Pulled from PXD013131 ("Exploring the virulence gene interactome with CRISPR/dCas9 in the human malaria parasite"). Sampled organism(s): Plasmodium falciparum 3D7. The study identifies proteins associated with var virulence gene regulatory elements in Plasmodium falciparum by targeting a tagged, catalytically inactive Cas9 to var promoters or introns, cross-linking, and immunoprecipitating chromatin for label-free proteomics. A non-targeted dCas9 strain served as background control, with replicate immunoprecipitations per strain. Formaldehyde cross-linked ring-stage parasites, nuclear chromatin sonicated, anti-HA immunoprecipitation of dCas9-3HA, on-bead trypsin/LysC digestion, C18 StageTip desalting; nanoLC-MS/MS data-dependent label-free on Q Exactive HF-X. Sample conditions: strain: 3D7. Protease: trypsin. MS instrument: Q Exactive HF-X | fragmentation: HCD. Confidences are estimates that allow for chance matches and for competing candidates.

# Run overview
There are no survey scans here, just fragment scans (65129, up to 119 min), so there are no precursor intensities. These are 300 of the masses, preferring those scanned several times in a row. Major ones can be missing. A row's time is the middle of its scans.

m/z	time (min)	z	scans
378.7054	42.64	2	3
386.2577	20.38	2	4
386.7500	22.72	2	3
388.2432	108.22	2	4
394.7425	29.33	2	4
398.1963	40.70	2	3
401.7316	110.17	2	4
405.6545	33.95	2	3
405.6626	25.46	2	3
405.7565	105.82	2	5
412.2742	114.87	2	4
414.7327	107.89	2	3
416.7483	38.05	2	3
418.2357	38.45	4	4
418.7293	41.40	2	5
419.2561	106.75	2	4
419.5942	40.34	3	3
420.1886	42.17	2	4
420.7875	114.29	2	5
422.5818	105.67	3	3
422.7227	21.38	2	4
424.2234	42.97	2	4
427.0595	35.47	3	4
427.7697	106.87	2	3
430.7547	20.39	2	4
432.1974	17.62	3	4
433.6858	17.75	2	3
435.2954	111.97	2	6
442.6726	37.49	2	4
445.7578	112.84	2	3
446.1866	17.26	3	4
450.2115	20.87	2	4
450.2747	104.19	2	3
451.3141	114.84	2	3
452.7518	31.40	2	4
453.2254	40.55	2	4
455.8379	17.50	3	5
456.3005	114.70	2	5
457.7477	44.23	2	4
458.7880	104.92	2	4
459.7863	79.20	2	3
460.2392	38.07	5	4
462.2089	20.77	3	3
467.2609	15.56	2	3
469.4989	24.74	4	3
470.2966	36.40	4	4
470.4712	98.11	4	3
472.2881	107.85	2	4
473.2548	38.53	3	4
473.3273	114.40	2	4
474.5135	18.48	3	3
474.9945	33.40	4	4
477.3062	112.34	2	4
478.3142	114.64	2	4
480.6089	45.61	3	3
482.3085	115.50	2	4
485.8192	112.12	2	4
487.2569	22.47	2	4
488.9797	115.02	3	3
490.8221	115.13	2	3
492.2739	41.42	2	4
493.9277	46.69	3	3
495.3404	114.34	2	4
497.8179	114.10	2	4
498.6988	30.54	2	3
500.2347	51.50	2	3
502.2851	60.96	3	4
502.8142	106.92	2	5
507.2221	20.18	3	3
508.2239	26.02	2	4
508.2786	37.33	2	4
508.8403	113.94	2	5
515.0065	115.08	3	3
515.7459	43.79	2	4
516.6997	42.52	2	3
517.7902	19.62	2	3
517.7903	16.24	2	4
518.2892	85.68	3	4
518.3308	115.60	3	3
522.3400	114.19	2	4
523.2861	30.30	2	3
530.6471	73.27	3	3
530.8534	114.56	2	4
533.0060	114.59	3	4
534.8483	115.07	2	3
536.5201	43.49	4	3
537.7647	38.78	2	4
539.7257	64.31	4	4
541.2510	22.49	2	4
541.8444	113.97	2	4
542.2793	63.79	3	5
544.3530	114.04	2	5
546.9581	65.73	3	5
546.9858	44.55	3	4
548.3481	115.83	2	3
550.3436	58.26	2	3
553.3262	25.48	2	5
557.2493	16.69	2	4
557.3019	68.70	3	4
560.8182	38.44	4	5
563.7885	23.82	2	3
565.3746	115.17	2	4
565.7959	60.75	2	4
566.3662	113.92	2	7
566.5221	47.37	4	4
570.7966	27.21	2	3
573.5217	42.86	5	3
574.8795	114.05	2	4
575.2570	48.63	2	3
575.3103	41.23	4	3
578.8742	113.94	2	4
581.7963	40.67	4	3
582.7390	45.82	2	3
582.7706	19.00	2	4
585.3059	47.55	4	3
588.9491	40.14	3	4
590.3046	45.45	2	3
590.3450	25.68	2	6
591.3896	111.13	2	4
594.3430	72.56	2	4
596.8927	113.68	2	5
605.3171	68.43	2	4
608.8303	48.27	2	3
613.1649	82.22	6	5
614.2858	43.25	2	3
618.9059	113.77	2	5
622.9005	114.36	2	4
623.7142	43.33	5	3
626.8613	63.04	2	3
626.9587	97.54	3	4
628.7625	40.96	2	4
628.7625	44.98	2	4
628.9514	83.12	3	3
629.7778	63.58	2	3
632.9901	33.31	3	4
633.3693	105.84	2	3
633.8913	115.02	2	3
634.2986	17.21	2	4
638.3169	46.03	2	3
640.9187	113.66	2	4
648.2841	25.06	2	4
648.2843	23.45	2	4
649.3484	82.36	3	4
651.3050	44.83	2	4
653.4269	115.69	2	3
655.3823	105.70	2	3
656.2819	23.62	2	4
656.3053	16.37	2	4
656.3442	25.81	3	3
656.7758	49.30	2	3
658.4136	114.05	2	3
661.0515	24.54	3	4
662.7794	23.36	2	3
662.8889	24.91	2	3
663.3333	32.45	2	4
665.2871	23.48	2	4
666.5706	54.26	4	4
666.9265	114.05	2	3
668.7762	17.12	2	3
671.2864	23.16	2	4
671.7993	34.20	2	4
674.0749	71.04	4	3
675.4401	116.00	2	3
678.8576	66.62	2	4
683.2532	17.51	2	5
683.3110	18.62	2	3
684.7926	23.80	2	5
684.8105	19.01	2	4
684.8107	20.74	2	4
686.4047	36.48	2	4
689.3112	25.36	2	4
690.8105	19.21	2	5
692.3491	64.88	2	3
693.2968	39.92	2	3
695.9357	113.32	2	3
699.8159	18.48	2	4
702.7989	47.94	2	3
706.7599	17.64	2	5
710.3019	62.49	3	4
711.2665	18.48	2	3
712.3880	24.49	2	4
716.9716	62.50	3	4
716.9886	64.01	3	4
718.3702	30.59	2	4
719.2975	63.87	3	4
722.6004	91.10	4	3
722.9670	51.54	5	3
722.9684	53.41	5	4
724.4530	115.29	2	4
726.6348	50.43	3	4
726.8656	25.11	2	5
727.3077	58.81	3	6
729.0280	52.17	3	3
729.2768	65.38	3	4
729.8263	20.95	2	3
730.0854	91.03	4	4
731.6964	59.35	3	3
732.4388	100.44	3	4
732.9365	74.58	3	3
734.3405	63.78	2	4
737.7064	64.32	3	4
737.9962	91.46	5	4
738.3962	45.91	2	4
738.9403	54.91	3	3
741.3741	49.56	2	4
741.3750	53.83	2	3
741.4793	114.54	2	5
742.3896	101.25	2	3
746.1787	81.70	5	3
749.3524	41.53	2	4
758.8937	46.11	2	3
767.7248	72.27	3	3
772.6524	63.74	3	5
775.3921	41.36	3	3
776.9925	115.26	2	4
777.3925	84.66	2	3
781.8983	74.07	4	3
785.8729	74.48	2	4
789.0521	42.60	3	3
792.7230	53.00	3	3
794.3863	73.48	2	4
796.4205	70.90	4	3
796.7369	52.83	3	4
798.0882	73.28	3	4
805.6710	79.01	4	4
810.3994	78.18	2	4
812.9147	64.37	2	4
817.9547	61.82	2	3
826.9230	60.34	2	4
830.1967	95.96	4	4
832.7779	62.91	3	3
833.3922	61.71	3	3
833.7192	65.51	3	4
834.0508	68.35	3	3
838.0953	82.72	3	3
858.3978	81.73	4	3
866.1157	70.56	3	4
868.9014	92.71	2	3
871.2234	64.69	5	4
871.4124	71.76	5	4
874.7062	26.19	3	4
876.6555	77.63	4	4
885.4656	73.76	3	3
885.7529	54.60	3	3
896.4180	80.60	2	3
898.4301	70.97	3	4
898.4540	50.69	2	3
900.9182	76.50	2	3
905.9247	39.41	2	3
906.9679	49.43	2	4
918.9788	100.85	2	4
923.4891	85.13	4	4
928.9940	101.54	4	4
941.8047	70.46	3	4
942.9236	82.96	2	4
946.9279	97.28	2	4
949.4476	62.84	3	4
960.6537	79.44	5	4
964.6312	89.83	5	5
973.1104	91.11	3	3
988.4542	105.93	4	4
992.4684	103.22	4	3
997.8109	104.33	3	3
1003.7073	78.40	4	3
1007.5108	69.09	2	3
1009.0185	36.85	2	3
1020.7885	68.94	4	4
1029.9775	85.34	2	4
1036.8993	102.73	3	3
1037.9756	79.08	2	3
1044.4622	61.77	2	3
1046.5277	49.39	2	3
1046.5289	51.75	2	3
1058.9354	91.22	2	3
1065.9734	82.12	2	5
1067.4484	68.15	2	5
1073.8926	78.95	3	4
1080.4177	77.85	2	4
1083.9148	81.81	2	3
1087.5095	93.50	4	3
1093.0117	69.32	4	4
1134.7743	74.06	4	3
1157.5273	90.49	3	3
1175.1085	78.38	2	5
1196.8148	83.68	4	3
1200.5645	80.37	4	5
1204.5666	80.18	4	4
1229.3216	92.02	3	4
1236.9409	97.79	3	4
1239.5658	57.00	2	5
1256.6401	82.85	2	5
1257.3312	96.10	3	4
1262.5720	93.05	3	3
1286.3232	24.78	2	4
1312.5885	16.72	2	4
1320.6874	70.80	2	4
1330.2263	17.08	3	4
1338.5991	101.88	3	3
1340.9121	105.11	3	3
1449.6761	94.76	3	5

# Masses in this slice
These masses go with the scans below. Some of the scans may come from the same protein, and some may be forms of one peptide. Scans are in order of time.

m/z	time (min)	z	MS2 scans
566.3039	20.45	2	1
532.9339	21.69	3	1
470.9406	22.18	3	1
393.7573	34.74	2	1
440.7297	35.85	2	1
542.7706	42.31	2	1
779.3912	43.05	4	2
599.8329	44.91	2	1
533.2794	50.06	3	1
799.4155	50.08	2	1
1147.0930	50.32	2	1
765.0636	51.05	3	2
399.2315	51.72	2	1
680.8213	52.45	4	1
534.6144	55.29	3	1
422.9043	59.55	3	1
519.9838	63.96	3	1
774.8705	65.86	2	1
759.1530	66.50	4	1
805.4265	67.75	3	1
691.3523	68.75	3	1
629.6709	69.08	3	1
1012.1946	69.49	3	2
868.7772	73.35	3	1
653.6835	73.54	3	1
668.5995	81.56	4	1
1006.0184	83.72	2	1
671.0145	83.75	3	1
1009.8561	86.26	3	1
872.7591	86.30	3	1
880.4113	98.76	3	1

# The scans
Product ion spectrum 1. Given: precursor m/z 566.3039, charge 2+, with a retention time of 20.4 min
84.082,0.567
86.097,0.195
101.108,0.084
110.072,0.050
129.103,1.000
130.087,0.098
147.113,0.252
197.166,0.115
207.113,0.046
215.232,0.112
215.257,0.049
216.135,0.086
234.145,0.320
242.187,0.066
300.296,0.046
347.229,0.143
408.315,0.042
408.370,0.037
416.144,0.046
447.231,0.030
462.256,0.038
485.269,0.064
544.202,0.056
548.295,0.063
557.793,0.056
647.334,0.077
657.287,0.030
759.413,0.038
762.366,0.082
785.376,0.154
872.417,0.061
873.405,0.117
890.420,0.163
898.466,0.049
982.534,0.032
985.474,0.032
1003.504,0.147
Fragment ions:
147.11  y1 +K
234.15  y2 +S
347.23  y3 +I
462.26  y4 +D
647.33  y6 +NA
762.37  y7 +D
890.42  y8 +Q
1003.50  y9 +I
242.19  b2 +KI
485.27  b4 +QD
785.38  b7 +NAD
898.47  b8 +I
129.10  y1-H2O
130.09  y1-NH3
216.14  y2-H2O
872.42  y8-H2O
873.41  y8-NH3
101.11  a1
557.79  prec-NH3++
416.14  internal DNAD
84.08  imm(K-NH3)
86.10  imm(L/I)
Assignment: KIQDNADISK 0.99
Source protein: 60S ribosomal protein L7, putative (PF3D7_0307200, O97250)

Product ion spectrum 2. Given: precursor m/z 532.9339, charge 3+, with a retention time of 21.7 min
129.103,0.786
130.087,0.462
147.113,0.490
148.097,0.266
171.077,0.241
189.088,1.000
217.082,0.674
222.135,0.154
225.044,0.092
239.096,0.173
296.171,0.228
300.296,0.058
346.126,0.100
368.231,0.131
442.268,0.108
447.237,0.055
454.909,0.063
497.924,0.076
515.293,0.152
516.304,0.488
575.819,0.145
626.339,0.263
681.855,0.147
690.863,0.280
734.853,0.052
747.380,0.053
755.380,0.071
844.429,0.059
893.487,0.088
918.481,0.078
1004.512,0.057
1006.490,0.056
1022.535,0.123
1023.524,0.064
Fragment ions:
147.11  y1 +K
893.49  y7
1022.54  y8 +E
575.82  y9++ +K
626.34  y10++ +T
690.86  y11++ +E
755.38  y12++ +E
217.08  b2 +SE
346.13  b3 +E
129.10  y1-H2O
130.09  y1-NH3
1004.51  y8-H2O
681.86  y11-H2O++
189.09  a2
Assignment: SEETKENERFTVK 0.99
Source protein: Complement C3 (C3, Q2UVX4, Bos taurus), a common contaminant

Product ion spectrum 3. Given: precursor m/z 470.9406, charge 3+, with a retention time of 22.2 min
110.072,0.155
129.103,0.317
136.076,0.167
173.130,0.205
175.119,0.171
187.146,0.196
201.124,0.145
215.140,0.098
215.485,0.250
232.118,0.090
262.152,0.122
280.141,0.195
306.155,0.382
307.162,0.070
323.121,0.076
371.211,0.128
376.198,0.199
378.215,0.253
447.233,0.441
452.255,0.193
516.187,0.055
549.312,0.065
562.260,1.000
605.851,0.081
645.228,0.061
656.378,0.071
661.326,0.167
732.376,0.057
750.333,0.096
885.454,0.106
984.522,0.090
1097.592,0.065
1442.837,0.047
Fragment ions:
371.21  y3 +HSK
885.45  y8
984.52  y9 +V
1097.59  y10 +L
549.31  y10++
605.85  y11++ +I
656.38  y12++ +T
201.12  b2 +VT
129.10  y1-H2O
173.13  a2
110.07  imm(H)
Assignment: VTILVNKNTGHSK 0.99
Source protein: Polyadenylate-binding protein 2, putative (PF3D7_0923900, Q8I2R8)

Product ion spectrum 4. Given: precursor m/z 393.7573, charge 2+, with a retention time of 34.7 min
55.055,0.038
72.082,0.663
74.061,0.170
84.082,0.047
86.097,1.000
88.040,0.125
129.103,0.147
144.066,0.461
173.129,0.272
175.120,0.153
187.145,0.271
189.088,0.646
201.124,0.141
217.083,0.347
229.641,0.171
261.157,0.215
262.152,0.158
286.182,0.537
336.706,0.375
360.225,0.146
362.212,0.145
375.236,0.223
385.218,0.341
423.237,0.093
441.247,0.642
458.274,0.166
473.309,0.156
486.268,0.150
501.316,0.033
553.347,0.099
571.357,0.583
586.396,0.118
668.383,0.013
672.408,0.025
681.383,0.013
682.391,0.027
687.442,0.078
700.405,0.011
Compared with scan 3, the neutral mass is about 624.30 Da lighter. Recurring here: scan 3's b2. Moved by the same mass: scan 3's y8 to 261.16 (y2 here), y9 to 360.23 (y3 here).
Fragment ions:
261.16  y2 +NK
360.23  y3 +V
473.31  y4 +L
586.40  y5 +I
687.44  y6 +T
201.12  b2 +VT
129.10  y1-H2O
173.13  a2
72.08  imm(V)
74.06  imm(T)
84.08  imm(K-NH3)
86.10  imm(L/I)
Assignment: VTILVNK 0.99
Source protein: Polyadenylate-binding protein 2, putative (PF3D7_0923900, Q8I2R8)

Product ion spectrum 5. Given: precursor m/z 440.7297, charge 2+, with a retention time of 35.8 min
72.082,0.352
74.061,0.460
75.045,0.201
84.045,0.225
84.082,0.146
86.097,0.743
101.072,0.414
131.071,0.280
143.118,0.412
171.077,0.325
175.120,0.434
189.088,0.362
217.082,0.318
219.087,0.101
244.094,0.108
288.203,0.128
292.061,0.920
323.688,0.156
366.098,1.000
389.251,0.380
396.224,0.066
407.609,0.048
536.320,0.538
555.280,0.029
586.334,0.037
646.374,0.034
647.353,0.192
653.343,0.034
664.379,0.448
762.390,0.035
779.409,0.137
Fragment ions:
175.12  y1 +R
288.20  y2 +I
389.25  y3 +T
536.32  y4 +F
664.38  y5 +Q
779.41  y6 +D
217.08  b2 +TD
646.37  y5-H2O
647.35  y5-NH3
323.69  y5-H2O++
74.06  a1
189.09  a2
244.09  internal DQ
84.05  imm(Q-NH3)
86.10  imm(L/I)
101.07  imm(Q)
Assignment: TDQFTIR 0.99
Source protein: 40S ribosomal protein S24 (PF3D7_0519400, Q8I3R6)

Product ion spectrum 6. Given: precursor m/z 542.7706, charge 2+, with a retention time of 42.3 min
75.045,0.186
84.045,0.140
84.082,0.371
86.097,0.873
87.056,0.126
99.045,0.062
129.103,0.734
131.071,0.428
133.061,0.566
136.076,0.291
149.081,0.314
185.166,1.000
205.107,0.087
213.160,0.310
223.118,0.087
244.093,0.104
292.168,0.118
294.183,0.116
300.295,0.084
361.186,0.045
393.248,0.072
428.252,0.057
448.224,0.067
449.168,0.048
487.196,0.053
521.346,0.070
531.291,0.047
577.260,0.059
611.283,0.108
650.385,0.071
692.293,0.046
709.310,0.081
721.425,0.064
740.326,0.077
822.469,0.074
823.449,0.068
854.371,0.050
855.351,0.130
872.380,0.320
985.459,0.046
Fragment ions:
133.06  y1 +N
709.31  y6
872.38  y7 +Y
985.46  y8 +L
213.16  b2 +VL
823.45  b7
244.09  y2-H2O
692.29  y6-NH3
854.37  y7-H2O
855.35  y7-NH3
185.17  a2
292.17  internal YK
448.22  internal KGFD
449.17  internal GFDE
84.05  imm(E-H2O)
84.08  imm(K-NH3)
86.10  imm(L/I)
87.06  imm(N)
136.08  imm(Y)
Assignment: VLYKGFDEN 0.99
Source protein: Phosphoglycerate mutase (PF3D7_1409600, Q8ILZ9)

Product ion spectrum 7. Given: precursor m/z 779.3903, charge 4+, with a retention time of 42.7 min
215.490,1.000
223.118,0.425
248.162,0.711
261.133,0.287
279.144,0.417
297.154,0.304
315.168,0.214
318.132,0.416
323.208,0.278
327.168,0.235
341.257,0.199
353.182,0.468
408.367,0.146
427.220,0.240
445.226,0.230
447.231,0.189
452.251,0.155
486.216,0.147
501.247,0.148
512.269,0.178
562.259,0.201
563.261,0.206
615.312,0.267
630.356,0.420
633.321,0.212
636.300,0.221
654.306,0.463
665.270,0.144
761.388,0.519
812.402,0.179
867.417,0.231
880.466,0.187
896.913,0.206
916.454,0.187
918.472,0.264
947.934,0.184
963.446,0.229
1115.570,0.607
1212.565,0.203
Fragment ions:
248.16  y2 +TK
654.31  y5 +QYD
1212.57  y10
916.45  y15++
341.26  b3 +KVI
630.36  b6 +MSA
636.30  y5-H2O
633.32  b12-H2O++
323.21  internal PPK
353.18  internal SAPP
427.22  internal DTPI
Assignment: KVIMSAPPKDDTPIYVM(ox)GINHHQYDTK 0.60
Source protein: Glyceraldehyde-3-phosphate dehydrogenase (PF3D7_1462800, Q8IKK7), if the peptide is right

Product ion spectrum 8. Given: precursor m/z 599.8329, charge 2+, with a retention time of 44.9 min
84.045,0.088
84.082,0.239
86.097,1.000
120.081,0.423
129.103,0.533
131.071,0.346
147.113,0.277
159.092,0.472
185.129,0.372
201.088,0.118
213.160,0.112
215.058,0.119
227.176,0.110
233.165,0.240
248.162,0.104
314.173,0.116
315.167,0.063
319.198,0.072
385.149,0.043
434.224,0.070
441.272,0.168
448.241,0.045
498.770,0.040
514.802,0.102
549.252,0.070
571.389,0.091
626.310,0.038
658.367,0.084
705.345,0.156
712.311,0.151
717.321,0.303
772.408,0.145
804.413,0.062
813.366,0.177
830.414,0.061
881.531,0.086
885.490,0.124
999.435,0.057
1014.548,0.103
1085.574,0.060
Fragment ions:
147.11  y1 +K
658.37  y5
772.41  y6 +N
885.49  y7 +L
1014.55  y8 +E
1085.57  y9 +A
185.13  b2 +LA
314.17  b3 +E
129.10  y1-H2O
498.77  y8-H2O++
84.05  imm(E-H2O)
84.08  imm(K-NH3)
86.10  imm(L/I)
120.08  imm(F)
Assignment: LAELNFNHLK 0.99
Source protein: Mitochondrial-processing peptidase subunit beta, putative (PF3D7_0933600, Q8I2I2)

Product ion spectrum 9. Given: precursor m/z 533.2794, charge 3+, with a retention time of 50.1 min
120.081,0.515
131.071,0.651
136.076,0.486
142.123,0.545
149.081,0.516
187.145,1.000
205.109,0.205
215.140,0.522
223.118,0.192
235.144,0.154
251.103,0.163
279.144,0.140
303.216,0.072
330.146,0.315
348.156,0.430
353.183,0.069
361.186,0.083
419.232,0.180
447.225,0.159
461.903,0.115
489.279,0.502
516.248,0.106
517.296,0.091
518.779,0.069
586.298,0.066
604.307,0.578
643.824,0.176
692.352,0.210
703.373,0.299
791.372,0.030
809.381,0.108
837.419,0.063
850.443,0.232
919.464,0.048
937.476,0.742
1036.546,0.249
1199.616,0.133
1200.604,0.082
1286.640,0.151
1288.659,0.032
Fragment ions:
303.22  y2 +RK
489.28  y4 +GE
604.31  y5 +D
703.37  y6 +V
850.44  y7 +F
937.48  y8 +S
1036.55  y9 +V
518.78  y9++
1199.62  y10 +Y
1286.64  y11 +S
643.82  y11++
692.35  y12++ +P
461.90  y12+++
215.14  b2 +IT
586.30  y5-H2O
919.46  y8-H2O
187.15  a2
251.10  internal SY
330.15  internal PSY-H2O
348.16  internal PSY
447.23  internal PSYV
120.08  imm(F)
136.08  imm(Y)
Assignment: ITPSYVSFVDGERK 0.99
Source protein: Endoplasmic reticulum chaperone BIP (PF3D7_0917900, Q8I2X4)

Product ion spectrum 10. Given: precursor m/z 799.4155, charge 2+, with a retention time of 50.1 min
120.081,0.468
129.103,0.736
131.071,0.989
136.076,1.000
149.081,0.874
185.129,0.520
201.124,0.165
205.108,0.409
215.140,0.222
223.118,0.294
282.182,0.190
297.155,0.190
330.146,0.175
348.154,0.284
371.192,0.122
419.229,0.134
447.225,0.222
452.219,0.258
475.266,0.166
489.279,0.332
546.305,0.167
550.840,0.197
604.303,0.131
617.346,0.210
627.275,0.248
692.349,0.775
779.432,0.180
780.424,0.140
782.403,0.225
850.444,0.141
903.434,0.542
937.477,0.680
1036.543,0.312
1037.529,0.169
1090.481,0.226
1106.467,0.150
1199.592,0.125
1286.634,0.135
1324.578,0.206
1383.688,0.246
The same neutral mass as scan 9, at another charge and at about the same time. Recurring here: scan 9's y4, y5, y7, y8, y9, y10, y11 and y12++.
Fragment ions:
489.28  y4
604.30  y5 +D
850.44  y7 +FV
937.48  y8 +S
1036.54  y9 +V
1199.59  y10 +Y
1286.63  y11 +S
1383.69  y12 +P
692.35  y12++
215.14  b2 +IT
129.10  y1-H2O
330.15  internal PSY-H2O
348.15  internal PSY
447.23  internal PSYV
120.08  imm(F)
136.08  imm(Y)
Assignment: ITPSYVSFVDGERK 0.99
Source protein: Endoplasmic reticulum chaperone BIP (PF3D7_0917900, Q8I2X4)

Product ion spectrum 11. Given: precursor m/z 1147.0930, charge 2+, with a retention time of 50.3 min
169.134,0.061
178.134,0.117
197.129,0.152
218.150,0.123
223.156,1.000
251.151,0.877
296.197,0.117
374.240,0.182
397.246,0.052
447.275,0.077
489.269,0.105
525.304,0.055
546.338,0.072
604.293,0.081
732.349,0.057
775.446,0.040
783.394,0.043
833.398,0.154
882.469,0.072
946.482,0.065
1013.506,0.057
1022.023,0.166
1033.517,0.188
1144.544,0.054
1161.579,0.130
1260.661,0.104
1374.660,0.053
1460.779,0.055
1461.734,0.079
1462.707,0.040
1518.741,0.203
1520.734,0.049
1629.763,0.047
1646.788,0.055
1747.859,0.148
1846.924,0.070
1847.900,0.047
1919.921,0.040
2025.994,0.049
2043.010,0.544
Fragment ions:
218.15  y2 +AK
374.24  y4 +GV
489.27  y5 +D
604.29  y6 +D
732.35  y7 +Q
833.40  y8 +T
946.48  y9 +L
1033.52  y10 +S
1161.58  y11 +Q
1374.66  y13 +NV
1461.73  y14 +S
1518.74  y15 +G
1646.79  y16 +Q
1747.86  y17 +T
1846.92  y18 +V
2043.01  y20 +PV
1022.02  y20++
251.15  b2 +HI
447.28  b4 +PV
546.34  b5 +V
775.45  b7 +TQ
1260.66  b12
1460.78  b14 +SL
1919.92  b18
1144.54  y11-NH3
1629.76  y16-NH3
2025.99  y20-NH3
1013.51  y20-NH3++
223.16  a2
169.13  internal PV-CO
197.13  internal PV
296.20  internal PVV
397.25  internal PVVT
525.30  internal PVVTQ
Assignment: HIPVVTQGSNVQSLTQDDGVAK 0.99
Source protein: Complement C3 (C3, Q2UVX4, Bos taurus), a common contaminant

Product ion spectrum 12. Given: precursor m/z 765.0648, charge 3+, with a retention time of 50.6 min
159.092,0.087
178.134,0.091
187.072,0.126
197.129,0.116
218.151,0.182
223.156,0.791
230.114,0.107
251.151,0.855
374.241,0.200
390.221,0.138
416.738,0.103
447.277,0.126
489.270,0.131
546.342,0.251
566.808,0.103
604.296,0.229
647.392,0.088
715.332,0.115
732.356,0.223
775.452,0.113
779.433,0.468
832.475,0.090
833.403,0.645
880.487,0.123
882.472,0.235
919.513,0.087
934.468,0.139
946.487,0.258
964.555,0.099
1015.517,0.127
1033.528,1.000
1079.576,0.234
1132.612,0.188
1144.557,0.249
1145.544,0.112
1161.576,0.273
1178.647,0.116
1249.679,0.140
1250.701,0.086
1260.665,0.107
Same neutral mass as scan 11, in a different charge state and at about the same time. Shared peaks include scan 11's y2, y4, y5, y6, y7, y8, y9 and y11.
Fragment ions:
218.15  y2 +AK
374.24  y4 +GV
489.27  y5 +D
604.30  y6 +D
732.36  y7 +Q
833.40  y8 +T
946.49  y9 +L
1161.58  y11 +QS
251.15  b2 +HI
447.28  b4 +PV
546.34  b5 +V
647.39  b6 +T
775.45  b7 +Q
832.48  b8 +G
416.74  b8++
919.51  b9 +S
1033.53  b10 +N
1132.61  b11 +V
566.81  b11++
1260.67  b12 +Q
715.33  y7-NH3
1144.56  y11-NH3
223.16  a2
197.13  internal PV
230.11  internal TQ
Assignment: HIPVVTQGSNVQSLTQDDGVAK 0.99
Source protein: Complement C3 (C3, Q2UVX4, Bos taurus), a common contaminant

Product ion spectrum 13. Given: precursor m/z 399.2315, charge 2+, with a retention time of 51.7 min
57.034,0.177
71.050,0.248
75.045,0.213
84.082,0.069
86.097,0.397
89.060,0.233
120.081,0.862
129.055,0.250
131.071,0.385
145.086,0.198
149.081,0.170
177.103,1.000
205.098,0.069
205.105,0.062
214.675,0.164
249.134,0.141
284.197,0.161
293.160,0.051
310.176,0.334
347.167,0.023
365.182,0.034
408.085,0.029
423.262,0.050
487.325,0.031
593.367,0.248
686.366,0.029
Fragment ions: nothing assigned
Assignment: none found

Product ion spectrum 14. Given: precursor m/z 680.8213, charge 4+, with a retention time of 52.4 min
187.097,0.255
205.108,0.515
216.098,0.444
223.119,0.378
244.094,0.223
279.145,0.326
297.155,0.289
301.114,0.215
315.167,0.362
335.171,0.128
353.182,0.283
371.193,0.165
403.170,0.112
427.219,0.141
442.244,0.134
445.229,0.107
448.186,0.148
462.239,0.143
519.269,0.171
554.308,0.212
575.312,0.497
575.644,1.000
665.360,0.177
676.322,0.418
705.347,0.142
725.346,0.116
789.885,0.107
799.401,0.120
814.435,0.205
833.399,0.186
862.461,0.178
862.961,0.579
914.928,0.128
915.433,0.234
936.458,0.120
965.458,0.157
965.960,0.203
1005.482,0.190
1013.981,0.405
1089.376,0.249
Fragment ions:
442.24  y4
799.40  y7 +DLE
936.46  y8 +H
676.32  y12++
789.89  y14++ +NL
833.40  y15++ +S
914.93  y16++ +Y
965.46  y17++ +T
1013.98  y18++ +P
725.35  y19+++ +F
1005.48  y18-NH3++
297.16  internal SNL-H2O
301.11  internal GDQ
315.17  internal SNL
448.19  internal GDQF
915.43  y16++ 13C
965.96  y17++ 13C
Assignment: VGDQFFPTYSNLGKDDHDLEHSAK 0.90
Source protein: Merozoite surface protein MSA180 (PF3D7_1014100, Q8IJQ4)

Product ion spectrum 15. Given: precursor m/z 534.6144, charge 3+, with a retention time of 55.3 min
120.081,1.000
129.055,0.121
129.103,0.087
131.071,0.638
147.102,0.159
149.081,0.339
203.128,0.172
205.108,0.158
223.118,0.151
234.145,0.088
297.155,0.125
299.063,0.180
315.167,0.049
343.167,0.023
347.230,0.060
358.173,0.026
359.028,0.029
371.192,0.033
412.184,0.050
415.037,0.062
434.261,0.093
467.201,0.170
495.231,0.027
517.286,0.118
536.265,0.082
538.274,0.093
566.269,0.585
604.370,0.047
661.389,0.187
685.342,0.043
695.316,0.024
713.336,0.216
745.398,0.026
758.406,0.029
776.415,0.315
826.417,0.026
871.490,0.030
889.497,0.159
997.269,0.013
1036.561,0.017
Fragment ions:
234.15  y2 +SK
347.23  y3 +L
434.26  y4 +S
604.37  y6 +GL
661.39  y7 +G
776.42  y8 +D
889.50  y9 +L
1036.56  y10 +F
467.20  b5
566.27  b6 +V
713.34  b7 +F
826.42  b8 +L
129.10  y1-H2O
758.41  y8-H2O
871.49  y9-H2O
538.27  a6
685.34  a7
315.17  internal GGLS
358.17  internal GSNV
120.08  imm(F)
Assignment: AHGSNVFLDGGLSLSK 0.99
Source protein: Rhoptry neck protein 3 (PF3D7_1252100, Q8I4R5)

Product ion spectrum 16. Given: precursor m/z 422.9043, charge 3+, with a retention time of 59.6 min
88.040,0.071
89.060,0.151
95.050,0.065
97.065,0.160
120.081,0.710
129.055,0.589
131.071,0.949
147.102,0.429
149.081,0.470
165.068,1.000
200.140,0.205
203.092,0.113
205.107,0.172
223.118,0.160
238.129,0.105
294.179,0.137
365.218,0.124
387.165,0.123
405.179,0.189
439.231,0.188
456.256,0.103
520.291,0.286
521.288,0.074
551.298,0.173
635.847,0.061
Fragment ions:
294.18  y2 +FK
365.22  y3 +A
551.30  y4 +W
456.26  b4
439.23  b4-NH3
120.08  imm(F)
Assignment: KVNNFLWAFK 0.90
Source protein: 60S ribosomal protein L7, putative (PF3D7_0307200, O97250)

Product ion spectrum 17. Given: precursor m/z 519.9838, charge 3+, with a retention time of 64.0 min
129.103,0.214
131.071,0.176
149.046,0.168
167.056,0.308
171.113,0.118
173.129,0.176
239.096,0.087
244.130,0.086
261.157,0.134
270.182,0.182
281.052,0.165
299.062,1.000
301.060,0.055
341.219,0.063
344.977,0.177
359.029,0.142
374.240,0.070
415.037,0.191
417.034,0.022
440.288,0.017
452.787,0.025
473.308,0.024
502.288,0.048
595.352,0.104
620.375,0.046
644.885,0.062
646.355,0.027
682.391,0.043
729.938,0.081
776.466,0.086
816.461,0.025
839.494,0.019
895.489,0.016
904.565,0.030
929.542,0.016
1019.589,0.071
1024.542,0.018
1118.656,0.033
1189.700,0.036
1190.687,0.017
Fragment ions:
261.16  y2 +NK
374.24  y3 +L
473.31  y4 +V
620.38  y5 +F
776.47  y7 +GV
904.57  y8 +K
452.79  y8++
1019.59  y9 +D
1118.66  y10 +V
1189.70  y11 +A
595.35  y11++
644.89  y12++ +V
729.94  y14++ +GL
270.18  b3 +VGL
440.29  b5 +VA
839.49  b9
244.13  y2-NH3
129.10  a2
341.22  internal GLVA
Assignment: VGLVAVDKGVFVLNK 0.99
Source protein: Complement C3 (C3, Q2UVX4, Bos taurus), a common contaminant

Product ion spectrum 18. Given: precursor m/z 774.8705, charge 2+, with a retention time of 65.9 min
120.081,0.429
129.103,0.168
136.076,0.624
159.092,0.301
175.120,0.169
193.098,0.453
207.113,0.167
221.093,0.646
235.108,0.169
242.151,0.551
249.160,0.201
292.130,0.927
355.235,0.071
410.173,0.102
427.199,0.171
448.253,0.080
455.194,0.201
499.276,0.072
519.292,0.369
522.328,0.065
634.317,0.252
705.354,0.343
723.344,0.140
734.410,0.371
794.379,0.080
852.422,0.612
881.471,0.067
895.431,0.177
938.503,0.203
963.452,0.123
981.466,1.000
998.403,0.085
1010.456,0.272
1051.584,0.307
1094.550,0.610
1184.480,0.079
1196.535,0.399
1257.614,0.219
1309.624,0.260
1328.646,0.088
Fragment ions:
175.12  y1 +R
448.25  y4 +SSV
519.29  y5 +A
634.32  y6 +D
705.35  y7 +A
852.42  y8 +F
981.47  y9 +E
1094.55  y10 +I
1257.61  y11 +Y
1328.65  y12 +A
221.09  b2 +GY
292.13  b3 +A
455.19  b4 +Y
963.45  y9-H2O
193.10  a2
427.20  a4
207.11  internal YA-CO
235.11  internal YA
120.08  imm(F)
136.08  imm(Y)
Assignment: GYAYIEFADASSVR 0.99
Source protein: Polyadenylate-binding protein 2, putative (PF3D7_0923900, Q8I2R8)

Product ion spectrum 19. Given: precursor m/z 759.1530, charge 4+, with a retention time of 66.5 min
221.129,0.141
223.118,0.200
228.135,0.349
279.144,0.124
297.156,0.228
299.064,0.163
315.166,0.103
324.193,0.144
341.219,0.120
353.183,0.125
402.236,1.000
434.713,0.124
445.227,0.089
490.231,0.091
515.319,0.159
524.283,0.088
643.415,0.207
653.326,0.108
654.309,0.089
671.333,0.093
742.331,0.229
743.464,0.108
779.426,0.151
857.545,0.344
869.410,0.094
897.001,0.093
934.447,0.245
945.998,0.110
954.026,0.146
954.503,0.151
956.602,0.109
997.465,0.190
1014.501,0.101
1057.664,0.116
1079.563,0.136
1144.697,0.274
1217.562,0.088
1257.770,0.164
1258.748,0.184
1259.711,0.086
Fragment ions:
402.24  y4
515.32  y5 +I
643.42  y6 +K
857.55  y8 +TI
956.60  y9 +V
1057.66  y10 +T
1144.70  y11 +S
1257.77  y12 +L
897.00  y17++
954.03  y18++ +N
228.14  b2 +QV
341.22  b3 +L
671.33  b6 +SNE
1014.50  b9 +NTQ
324.19  b3-NH3
524.28  b5-H2O
653.33  b6-H2O
654.31  b6-NH3
869.41  b8-NH3
997.47  b9-NH3
297.16  internal LSN-H2O
315.17  internal LSN
Assignment: QVLSNENTQLNSNNGYLSTVTIKIPASK 0.99
Source protein: Complement C3 (C3, Q2UVX4, Bos taurus), a common contaminant

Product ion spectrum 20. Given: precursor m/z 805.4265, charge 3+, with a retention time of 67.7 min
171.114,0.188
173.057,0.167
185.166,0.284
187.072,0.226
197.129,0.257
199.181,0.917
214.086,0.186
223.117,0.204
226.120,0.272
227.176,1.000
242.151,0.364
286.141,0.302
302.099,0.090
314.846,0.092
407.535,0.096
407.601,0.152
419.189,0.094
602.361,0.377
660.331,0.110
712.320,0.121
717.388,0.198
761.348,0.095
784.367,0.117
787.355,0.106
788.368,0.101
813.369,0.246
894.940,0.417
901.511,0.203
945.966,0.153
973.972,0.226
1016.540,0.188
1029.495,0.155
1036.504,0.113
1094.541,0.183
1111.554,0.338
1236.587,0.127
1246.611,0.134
Fragment ions:
602.36  y5
717.39  y6 +D
901.51  y8 +AI
1016.54  y9 +D
1246.61  y11 +TE
894.94  y16++
973.97  y18++ +GT
1094.54  y20++ +LQ
227.18  b2 +IL
788.37  y14-NH3++
1029.50  y19-NH3++
199.18  a2
171.11  internal VA
173.06  internal DG
187.07  internal DA
197.13  internal PV
242.15  internal LQ
286.14  internal IDG
302.10  internal DGE
Assignment: ILLQGTPVAQM(ox)TEDAIDGERLK 0.35
Source protein: Complement C3 (C3, Q2UVX4, Bos taurus), a common contaminant, if the peptide is right

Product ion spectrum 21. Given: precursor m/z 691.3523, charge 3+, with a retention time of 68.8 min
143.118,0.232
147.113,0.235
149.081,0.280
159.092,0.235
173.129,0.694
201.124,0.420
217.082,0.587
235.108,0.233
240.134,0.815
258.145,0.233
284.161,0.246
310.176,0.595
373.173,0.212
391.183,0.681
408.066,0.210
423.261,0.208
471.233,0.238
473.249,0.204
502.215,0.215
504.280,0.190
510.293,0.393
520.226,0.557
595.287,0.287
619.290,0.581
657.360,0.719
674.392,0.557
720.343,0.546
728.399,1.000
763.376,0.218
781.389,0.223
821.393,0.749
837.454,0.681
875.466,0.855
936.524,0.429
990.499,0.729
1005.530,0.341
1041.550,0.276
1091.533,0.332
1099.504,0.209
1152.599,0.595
Fragment ions:
391.18  y3 +KDE
520.23  y4 +E
619.29  y5 +V
720.34  y6 +T
821.39  y7 +T
504.28  b4
674.39  b6 +GI
837.45  b7 +Y
936.52  b8 +V
1152.60  b10 +SE
373.17  y3-H2O
502.22  y4-H2O
657.36  b6-NH3
173.13  internal VT-CO
201.12  internal VT
217.08  internal SE
240.13  internal EK-H2O
258.15  internal EK
Assignment: KFLDGIYVSEVTTVEKDE 0.99
Source protein: 60S ribosomal protein L6, putative (PF3D7_1323100, Q8IE85)

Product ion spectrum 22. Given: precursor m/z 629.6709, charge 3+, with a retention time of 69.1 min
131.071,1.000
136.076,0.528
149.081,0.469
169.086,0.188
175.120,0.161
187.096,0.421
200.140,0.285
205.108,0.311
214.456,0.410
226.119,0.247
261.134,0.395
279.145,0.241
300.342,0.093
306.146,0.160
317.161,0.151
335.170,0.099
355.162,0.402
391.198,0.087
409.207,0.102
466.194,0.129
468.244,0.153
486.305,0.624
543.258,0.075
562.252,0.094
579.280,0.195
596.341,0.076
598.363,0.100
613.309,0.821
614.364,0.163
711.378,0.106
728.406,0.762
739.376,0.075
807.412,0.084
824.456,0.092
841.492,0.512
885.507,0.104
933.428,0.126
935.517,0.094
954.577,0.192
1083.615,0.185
Fragment ions:
175.12  y1 +R
486.31  y4 +PIT
614.36  y5 +Q
728.41  y6 +N
841.49  y7 +I
954.58  y8 +I
1083.62  y9 +E
466.19  b4
579.28  b5 +L
933.43  b8 +PQE
711.38  y6-NH3
562.25  b5-NH3
355.16  internal PQE
391.20  internal YNL
468.24  internal LPQE
136.08  imm(Y)
Assignment: STYNLPQEIINQPITR 0.99
Source protein: Mitochondrial-processing peptidase subunit beta, putative (PF3D7_0933600, Q8I2I2)

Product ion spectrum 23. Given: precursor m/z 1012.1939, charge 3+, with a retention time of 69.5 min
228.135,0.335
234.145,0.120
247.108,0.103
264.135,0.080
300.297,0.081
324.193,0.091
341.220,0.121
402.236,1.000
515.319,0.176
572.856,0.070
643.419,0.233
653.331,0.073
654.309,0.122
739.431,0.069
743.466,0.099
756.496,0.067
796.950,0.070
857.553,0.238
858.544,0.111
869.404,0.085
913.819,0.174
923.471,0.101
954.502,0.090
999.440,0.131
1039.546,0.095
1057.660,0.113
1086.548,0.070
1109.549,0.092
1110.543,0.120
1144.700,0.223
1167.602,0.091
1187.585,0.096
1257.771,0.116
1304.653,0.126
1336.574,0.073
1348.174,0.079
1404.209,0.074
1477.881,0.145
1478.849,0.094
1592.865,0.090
Compared with scan 19, this peptide measures about 0.98 Da heavier. Recurring here: that scan's b3, y4, y5, y6, y8, y10, y11 and y12. Moved by the same mass, divided by the ion's charge: that scan's y18++ to 954.50.
Fragment ions:
234.15  y2 +SK
402.24  y4 +PA
515.32  y5 +I
643.42  y6 +K
756.50  y7 +I
857.55  y8 +T
1057.66  y10 +TV
1144.70  y11 +S
572.86  y11++
1257.77  y12 +L
1477.88  y14 +GY
739.43  y14++
1592.87  y15 +N(deam)
796.95  y15++
954.50  y18++ +NSN
1404.21  y26++
228.14  b2 +QV
341.22  b3 +L
324.19  b3-NH3
653.33  b6-H2O
654.31  b6-NH3
869.40  b8-NH3
1109.55  b10-H2O
1110.54  b10-NH3
Assignment: QVLSNENTQLNSNN(deam)GYLSTVTIKIPASK 0.90
Source protein: Complement C3 (C3, Q2UVX4, Bos taurus), a common contaminant

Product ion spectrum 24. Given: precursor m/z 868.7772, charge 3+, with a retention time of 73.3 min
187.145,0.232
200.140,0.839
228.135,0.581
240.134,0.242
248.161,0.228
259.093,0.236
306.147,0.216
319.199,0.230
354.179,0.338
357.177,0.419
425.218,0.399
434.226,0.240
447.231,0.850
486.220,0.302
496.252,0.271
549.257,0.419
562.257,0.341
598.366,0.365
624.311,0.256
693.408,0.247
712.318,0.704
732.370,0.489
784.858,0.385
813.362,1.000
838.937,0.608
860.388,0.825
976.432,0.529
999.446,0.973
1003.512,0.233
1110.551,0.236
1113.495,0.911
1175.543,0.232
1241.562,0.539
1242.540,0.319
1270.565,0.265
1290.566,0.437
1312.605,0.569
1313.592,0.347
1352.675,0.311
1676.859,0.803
Fragment ions:
693.41  y6
1110.55  y10
1352.68  y12 +LE
1676.86  y15 +PVQ
838.94  y15++
1003.51  y18++ +SEI
228.14  b2 +NL
357.18  b3 +E
486.22  b4 +E
496.25  y9-H2O++
732.37  y13-NH3++
200.14  a2
Assignment: NLEEISEIPVQLETSNDGIGYRK 0.90
Source protein: High molecular weight rhoptry protein 3 (RhopH3, Q8I395)

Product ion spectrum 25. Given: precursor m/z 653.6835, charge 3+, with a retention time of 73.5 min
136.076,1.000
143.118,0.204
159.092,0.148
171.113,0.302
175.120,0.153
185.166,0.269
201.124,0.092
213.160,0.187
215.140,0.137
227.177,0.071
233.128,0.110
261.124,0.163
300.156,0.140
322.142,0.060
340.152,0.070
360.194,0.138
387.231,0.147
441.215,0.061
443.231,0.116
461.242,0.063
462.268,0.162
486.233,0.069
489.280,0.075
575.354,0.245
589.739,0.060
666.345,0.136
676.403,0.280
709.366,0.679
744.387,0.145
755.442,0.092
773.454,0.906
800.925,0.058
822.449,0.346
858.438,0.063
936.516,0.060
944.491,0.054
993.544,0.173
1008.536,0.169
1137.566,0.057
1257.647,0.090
Fragment ions:
175.12  y1 +R
462.27  y4 +STV
575.35  y5 +L
676.40  y6 +T
773.45  y7 +P
387.23  y7++
936.52  y8 +Y
993.54  y9 +G
1257.65  y11 +TY
213.16  b2 +IV
755.44  y7-H2O
185.17  a2
201.12  internal VT
215.14  internal TL
233.13  internal PY-CO
261.12  internal PY
322.14  internal TYG
360.19  internal PYV
461.24  internal PYVT
136.08  imm(Y)
Assignment: IVEPYVTYGYPTLSTVR at M+1 0.99
Source protein: 60S ribosomal protein L7, putative (PF3D7_0307200, O97250)

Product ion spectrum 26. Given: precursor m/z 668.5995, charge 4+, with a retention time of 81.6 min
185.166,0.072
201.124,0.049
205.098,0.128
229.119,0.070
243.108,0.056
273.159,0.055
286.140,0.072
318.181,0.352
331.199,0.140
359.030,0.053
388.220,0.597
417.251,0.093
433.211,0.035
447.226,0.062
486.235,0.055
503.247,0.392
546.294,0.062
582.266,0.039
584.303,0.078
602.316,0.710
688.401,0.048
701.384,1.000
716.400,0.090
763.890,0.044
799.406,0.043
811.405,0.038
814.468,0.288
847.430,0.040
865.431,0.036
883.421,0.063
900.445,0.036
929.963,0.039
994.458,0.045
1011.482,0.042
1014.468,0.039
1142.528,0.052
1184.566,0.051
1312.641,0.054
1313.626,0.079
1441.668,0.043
Fragment ions:
331.20  y3 +PSK
388.22  y4 +G
503.25  y5 +D
602.32  y6 +V
701.38  y7 +V
814.47  y8 +L
205.10  b2 +FG
318.18  b3 +I
417.25  b4 +V
546.29  b5 +E
716.40  b7 +GL
865.43  b17++
584.30  y6-H2O
763.89  b15-H2O++
799.41  b16-H2O++
688.40  a7
201.12  internal TV
229.12  internal VE
243.11  internal NQ
286.14  internal VEG
433.21  internal MTTV
447.23  internal LMTT
Assignment: FGIVEGLMTTVHASTANQLVVDGPSK 0.99
Source protein: Glyceraldehyde-3-phosphate dehydrogenase (PF3D7_1462800, Q8IKK7)

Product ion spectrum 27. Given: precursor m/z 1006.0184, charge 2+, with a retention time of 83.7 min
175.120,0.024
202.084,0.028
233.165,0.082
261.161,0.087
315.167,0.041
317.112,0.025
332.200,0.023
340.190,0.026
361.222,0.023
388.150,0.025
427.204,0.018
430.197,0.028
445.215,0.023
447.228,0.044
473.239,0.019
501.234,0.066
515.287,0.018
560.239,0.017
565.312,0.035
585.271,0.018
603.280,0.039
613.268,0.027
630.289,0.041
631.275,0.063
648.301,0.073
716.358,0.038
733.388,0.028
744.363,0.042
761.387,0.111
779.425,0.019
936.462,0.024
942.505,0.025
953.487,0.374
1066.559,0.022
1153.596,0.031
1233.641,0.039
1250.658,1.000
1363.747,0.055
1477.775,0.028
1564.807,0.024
Fragment ions:
175.12  y1 +R
361.22  y3 +SV
565.31  y5 +GF
953.49  y8 +PYQ
1066.56  y9 +I
1153.60  y10 +S
1250.66  y11 +P
1363.75  y12 +I
1477.78  y13 +N
1564.81  y14 +S
261.16  b2 +FL
332.20  b3 +A
447.23  b4 +D
648.30  b6 +SN
761.39  b7 +I
936.46  y8-NH3
1233.64  y11-NH3
630.29  b6-H2O
631.28  b6-NH3
744.36  b7-NH3
233.17  a2
733.39  a7
202.08  internal SN
315.17  internal SNI
317.11  internal DSN
388.15  internal ADSN
430.20  internal DSNI
Assignment: FLADSNIPSIPYQGFSVR 0.99
Source protein: Rhoptry neck protein 3 (PF3D7_1252100, Q8I4R5)

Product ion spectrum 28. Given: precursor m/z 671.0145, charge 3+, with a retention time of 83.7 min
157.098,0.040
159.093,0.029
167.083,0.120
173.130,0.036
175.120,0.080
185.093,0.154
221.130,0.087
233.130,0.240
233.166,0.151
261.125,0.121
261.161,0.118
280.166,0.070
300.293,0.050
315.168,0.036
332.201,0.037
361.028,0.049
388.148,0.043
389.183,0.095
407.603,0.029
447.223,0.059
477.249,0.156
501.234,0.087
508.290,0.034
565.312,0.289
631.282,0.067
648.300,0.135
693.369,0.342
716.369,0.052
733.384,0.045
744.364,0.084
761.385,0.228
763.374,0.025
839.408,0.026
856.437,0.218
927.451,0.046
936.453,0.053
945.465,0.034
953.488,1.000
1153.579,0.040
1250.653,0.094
Same neutral mass as scan 27, in a different charge state and at about the same time. Shared peaks include scan 27's b3, b4, b6, b7, y1, y5, y8 and y11.
Fragment ions:
175.12  y1 +R
508.29  y4 +FSV
565.31  y5 +G
693.37  y6 +Q
856.44  y7 +Y
953.49  y8 +P
477.25  y8++
1250.65  y11 +PSI
261.16  b2 +FL
332.20  b3 +A
447.22  b4 +D
648.30  b6 +SN
761.39  b7 +I
945.47  b9 +PS
839.41  y7-NH3
936.45  y8-NH3
631.28  b6-NH3
744.36  b7-NH3
927.45  b9-H2O
233.17  a2
157.10  internal PS-CO
167.08  internal PS-H2O
185.09  internal PS
233.13  internal PY-CO
261.13  internal PY
315.17  internal SNI
388.15  internal ADSN
389.18  internal PYQ
Assignment: FLADSNIPSIPYQGFSVR 0.99
Source protein: Rhoptry neck protein 3 (PF3D7_1252100, Q8I4R5)

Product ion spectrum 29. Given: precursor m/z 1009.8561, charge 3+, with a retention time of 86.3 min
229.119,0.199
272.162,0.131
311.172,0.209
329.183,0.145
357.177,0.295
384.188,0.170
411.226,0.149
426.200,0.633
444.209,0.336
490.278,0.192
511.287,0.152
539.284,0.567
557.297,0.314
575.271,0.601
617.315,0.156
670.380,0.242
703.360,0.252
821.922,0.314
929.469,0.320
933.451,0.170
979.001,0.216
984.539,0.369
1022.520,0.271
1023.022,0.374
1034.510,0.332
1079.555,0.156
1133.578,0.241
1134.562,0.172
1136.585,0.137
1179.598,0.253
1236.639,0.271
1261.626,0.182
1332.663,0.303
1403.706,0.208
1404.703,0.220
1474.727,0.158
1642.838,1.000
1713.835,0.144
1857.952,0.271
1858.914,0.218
Fragment ions:
575.27  y5
703.36  y6 +K
933.45  y8 +TE
1034.51  y9 +T
1133.58  y10 +V
1261.63  y11 +Q
1332.66  y12 +A
1403.71  y13 +A
1474.73  y14 +A
1642.84  y16 +PA
821.92  y16++
1857.95  y19 +GSA
929.47  y19++
979.00  y20++ +V
1022.52  y21++ +S
1179.60  y24++ +SNL
229.12  b2 +DI
357.18  b3 +Q
444.21  b4 +S
557.30  b5 +L
670.38  b6 +L
984.54  b9 +SNL
426.20  b4-H2O
539.28  b5-H2O
329.18  a3
311.17  internal APAA
1023.02  y21++ 13C
1404.70  y13 13C
Assignment: DIQSLLSNLSVGSAPAAAAQVTTEKPSEDK 0.99
Source protein: 60S acidic ribosomal protein P1, putative (PF3D7_1103100, Q8IIX0)

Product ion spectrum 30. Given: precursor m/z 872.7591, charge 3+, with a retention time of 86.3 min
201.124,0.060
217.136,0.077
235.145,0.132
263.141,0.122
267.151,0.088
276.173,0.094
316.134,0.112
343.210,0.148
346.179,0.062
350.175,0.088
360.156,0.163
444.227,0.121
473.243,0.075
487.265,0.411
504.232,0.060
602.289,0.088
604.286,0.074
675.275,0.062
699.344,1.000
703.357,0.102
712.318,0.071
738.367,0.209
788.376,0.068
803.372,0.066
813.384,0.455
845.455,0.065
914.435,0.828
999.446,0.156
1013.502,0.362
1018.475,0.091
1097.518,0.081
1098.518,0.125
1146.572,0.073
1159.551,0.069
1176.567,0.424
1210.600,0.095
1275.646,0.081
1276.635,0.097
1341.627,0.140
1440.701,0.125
Fragment ions:
343.21  y3 +PAR
487.27  y5 +GS
602.29  y6 +D
699.34  y7 +P
350.18  y7++
813.38  y8 +N
914.44  y9 +T
1013.50  y10 +V
1176.57  y11 +Y
1275.65  y12 +V
738.37  b6
1097.52  b9 +PFD
1210.60  b10 +L
1341.63  b11 +M
1440.70  b12 +V
1159.55  y11-NH3
267.15  a2
201.12  internal VT
235.15  internal VY-CO
263.14  internal VY
276.17  internal FK
316.13  internal PAM(ox)
360.16  internal PFD
444.23  internal KPAM(ox)
473.24  internal PFDL
604.29  internal PFDLM
Assignment: FFKPAM(ox)PFDLMVYVTNPDGSPAR 0.99
Source protein: Complement C3 (C3, Q2UVX4, Bos taurus), a common contaminant

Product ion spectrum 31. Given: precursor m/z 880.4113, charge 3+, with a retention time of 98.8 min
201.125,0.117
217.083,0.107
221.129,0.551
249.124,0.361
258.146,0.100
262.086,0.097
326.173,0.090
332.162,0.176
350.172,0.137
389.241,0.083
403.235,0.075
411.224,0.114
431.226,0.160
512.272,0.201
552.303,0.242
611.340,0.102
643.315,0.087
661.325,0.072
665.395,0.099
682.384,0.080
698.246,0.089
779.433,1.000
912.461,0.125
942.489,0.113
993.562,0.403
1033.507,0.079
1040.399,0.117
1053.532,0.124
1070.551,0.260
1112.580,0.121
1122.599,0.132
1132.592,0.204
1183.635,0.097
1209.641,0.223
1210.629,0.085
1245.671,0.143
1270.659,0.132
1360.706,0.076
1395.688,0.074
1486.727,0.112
Fragment ions:
389.24  y3 +LEK
552.30  y4 +Y
665.40  y5 +L
942.49  y7 +NY
1070.55  y8 +Q
1183.64  y9 +I
1270.66  y10 +S
1486.73  y12 +SE
262.09  b2 +NM(ox)
698.25  b6
1040.40  b9 +IND
258.15  y2-H2O
1053.53  y8-NH3
Assignment: NM(ox)SFSDINDLSESIQNYLYLEK 0.98
Source protein: Rhoptry neck protein 3 (PF3D7_1252100, Q8I4R5)
Likely co-fragmented peptide: TFTVTEKPEVIDASELTPAVTTYK/3 at m/z 880.79, with b2 249.12, b3 350.17, y3 411.22, y4 512.27, y5 611.34, y7 779.43, y9 993.56, y10 1122.60, b10 1132.59, y11 1209.64, b11 1245.67, b12 1360.71

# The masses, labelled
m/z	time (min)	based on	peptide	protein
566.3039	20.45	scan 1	KIQDNADISK	60S ribosomal protein L7, putative (O97250)
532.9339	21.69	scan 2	SEETKENERFTVK	C3 of Bos taurus, a contaminant
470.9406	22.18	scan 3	VTILVNKNTGHSK	Polyadenylate-binding protein 2, putative (Q8I2R8)
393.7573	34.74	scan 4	VTILVNK	Polyadenylate-binding protein 2, putative (Q8I2R8)
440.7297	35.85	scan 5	TDQFTIR	40S ribosomal protein S24 (Q8I3R6)
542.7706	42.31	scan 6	VLYKGFDEN	Phosphoglycerate mutase (Q8ILZ9)
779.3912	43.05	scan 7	KVIMSAPPKDDTPIYVM(ox)GINHHQYDTK (uncertain)	Glyceraldehyde-3-phosphate dehydrogenase (Q8IKK7), if the peptide is right
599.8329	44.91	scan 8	LAELNFNHLK	Mitochondrial-processing peptidase subunit beta, putative (Q8I2I2)
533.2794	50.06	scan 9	ITPSYVSFVDGERK	Endoplasmic reticulum chaperone BIP (Q8I2X4)
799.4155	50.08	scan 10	ITPSYVSFVDGERK	Endoplasmic reticulum chaperone BIP (Q8I2X4)
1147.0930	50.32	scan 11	HIPVVTQGSNVQSLTQDDGVAK	C3 of Bos taurus, a contaminant
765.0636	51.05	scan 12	HIPVVTQGSNVQSLTQDDGVAK	C3 of Bos taurus, a contaminant
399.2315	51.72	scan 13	unlabelled	-
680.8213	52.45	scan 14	VGDQFFPTYSNLGKDDHDLEHSAK	Merozoite surface protein MSA180 (Q8IJQ4)
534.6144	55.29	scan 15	AHGSNVFLDGGLSLSK	Rhoptry neck protein 3 (Q8I4R5)
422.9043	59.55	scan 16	KVNNFLWAFK	60S ribosomal protein L7, putative (O97250)
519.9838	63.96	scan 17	VGLVAVDKGVFVLNK	C3 of Bos taurus, a contaminant
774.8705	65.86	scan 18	GYAYIEFADASSVR	Polyadenylate-binding protein 2, putative (Q8I2R8)
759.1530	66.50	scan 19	QVLSNENTQLNSNNGYLSTVTIKIPASK	C3 of Bos taurus, a contaminant
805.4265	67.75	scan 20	ILLQGTPVAQM(ox)TEDAIDGERLK (only a guess)	C3 of Bos taurus, a contaminant, if the peptide is right
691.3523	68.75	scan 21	KFLDGIYVSEVTTVEKDE	60S ribosomal protein L6, putative (Q8IE85)
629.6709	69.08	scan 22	STYNLPQEIINQPITR	Mitochondrial-processing peptidase subunit beta, putative (Q8I2I2)
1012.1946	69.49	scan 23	QVLSNENTQLNSNN(deam)GYLSTVTIKIPASK	C3 of Bos taurus, a contaminant
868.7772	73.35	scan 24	NLEEISEIPVQLETSNDGIGYRK	RhopH3
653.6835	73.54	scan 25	IVEPYVTYGYPTLSTVR at M+1	60S ribosomal protein L7, putative (O97250)
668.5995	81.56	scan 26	FGIVEGLMTTVHASTANQLVVDGPSK	Glyceraldehyde-3-phosphate dehydrogenase (Q8IKK7)
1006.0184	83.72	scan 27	FLADSNIPSIPYQGFSVR	Rhoptry neck protein 3 (Q8I4R5)
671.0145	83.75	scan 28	FLADSNIPSIPYQGFSVR	Rhoptry neck protein 3 (Q8I4R5)
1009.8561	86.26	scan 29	DIQSLLSNLSVGSAPAAAAQVTTEKPSEDK	60S acidic ribosomal protein P1, putative (Q8IIX0)
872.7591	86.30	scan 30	FFKPAM(ox)PFDLMVYVTNPDGSPAR	C3 of Bos taurus, a contaminant
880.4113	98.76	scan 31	NM(ox)SFSDINDLSESIQNYLYLEK	Rhoptry neck protein 3 (Q8I4R5)

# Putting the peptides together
- Scans 1, 16 and 25: 3 peptides of 60S ribosomal protein L7, putative (PF3D7_0307200, O97250). These scans cover residues 138-154, 175-184 and 210-219 of its 257 residues.
- Scans 2, 11, 12, 17, 19, 23 and 30: 5 peptides of Complement C3 (C3, Q2UVX4, Bos taurus), a common contaminant. These scans cover residues 67-94, 362-406, 591-605 and 1320-1332 of its 1661 residues. Scan 20 may belong here too.
- Scans 3, 4 and 18: 3 peptides of Polyadenylate-binding protein 2, putative (PF3D7_0923900, Q8I2R8). These scans cover residues 100-126 of its 202 residues.
- Scans 8 and 22: 2 peptides of Mitochondrial-processing peptidase subunit beta, putative (PF3D7_0933600, Q8I2I2). These scans cover residues 28-43 and 239-248 of its 484 residues.
- Scans 15, 27, 28 and 31: 3 peptides of Rhoptry neck protein 3 (PF3D7_1252100, Q8I4R5). These scans cover residues 1520-1575 of its 2215 residues.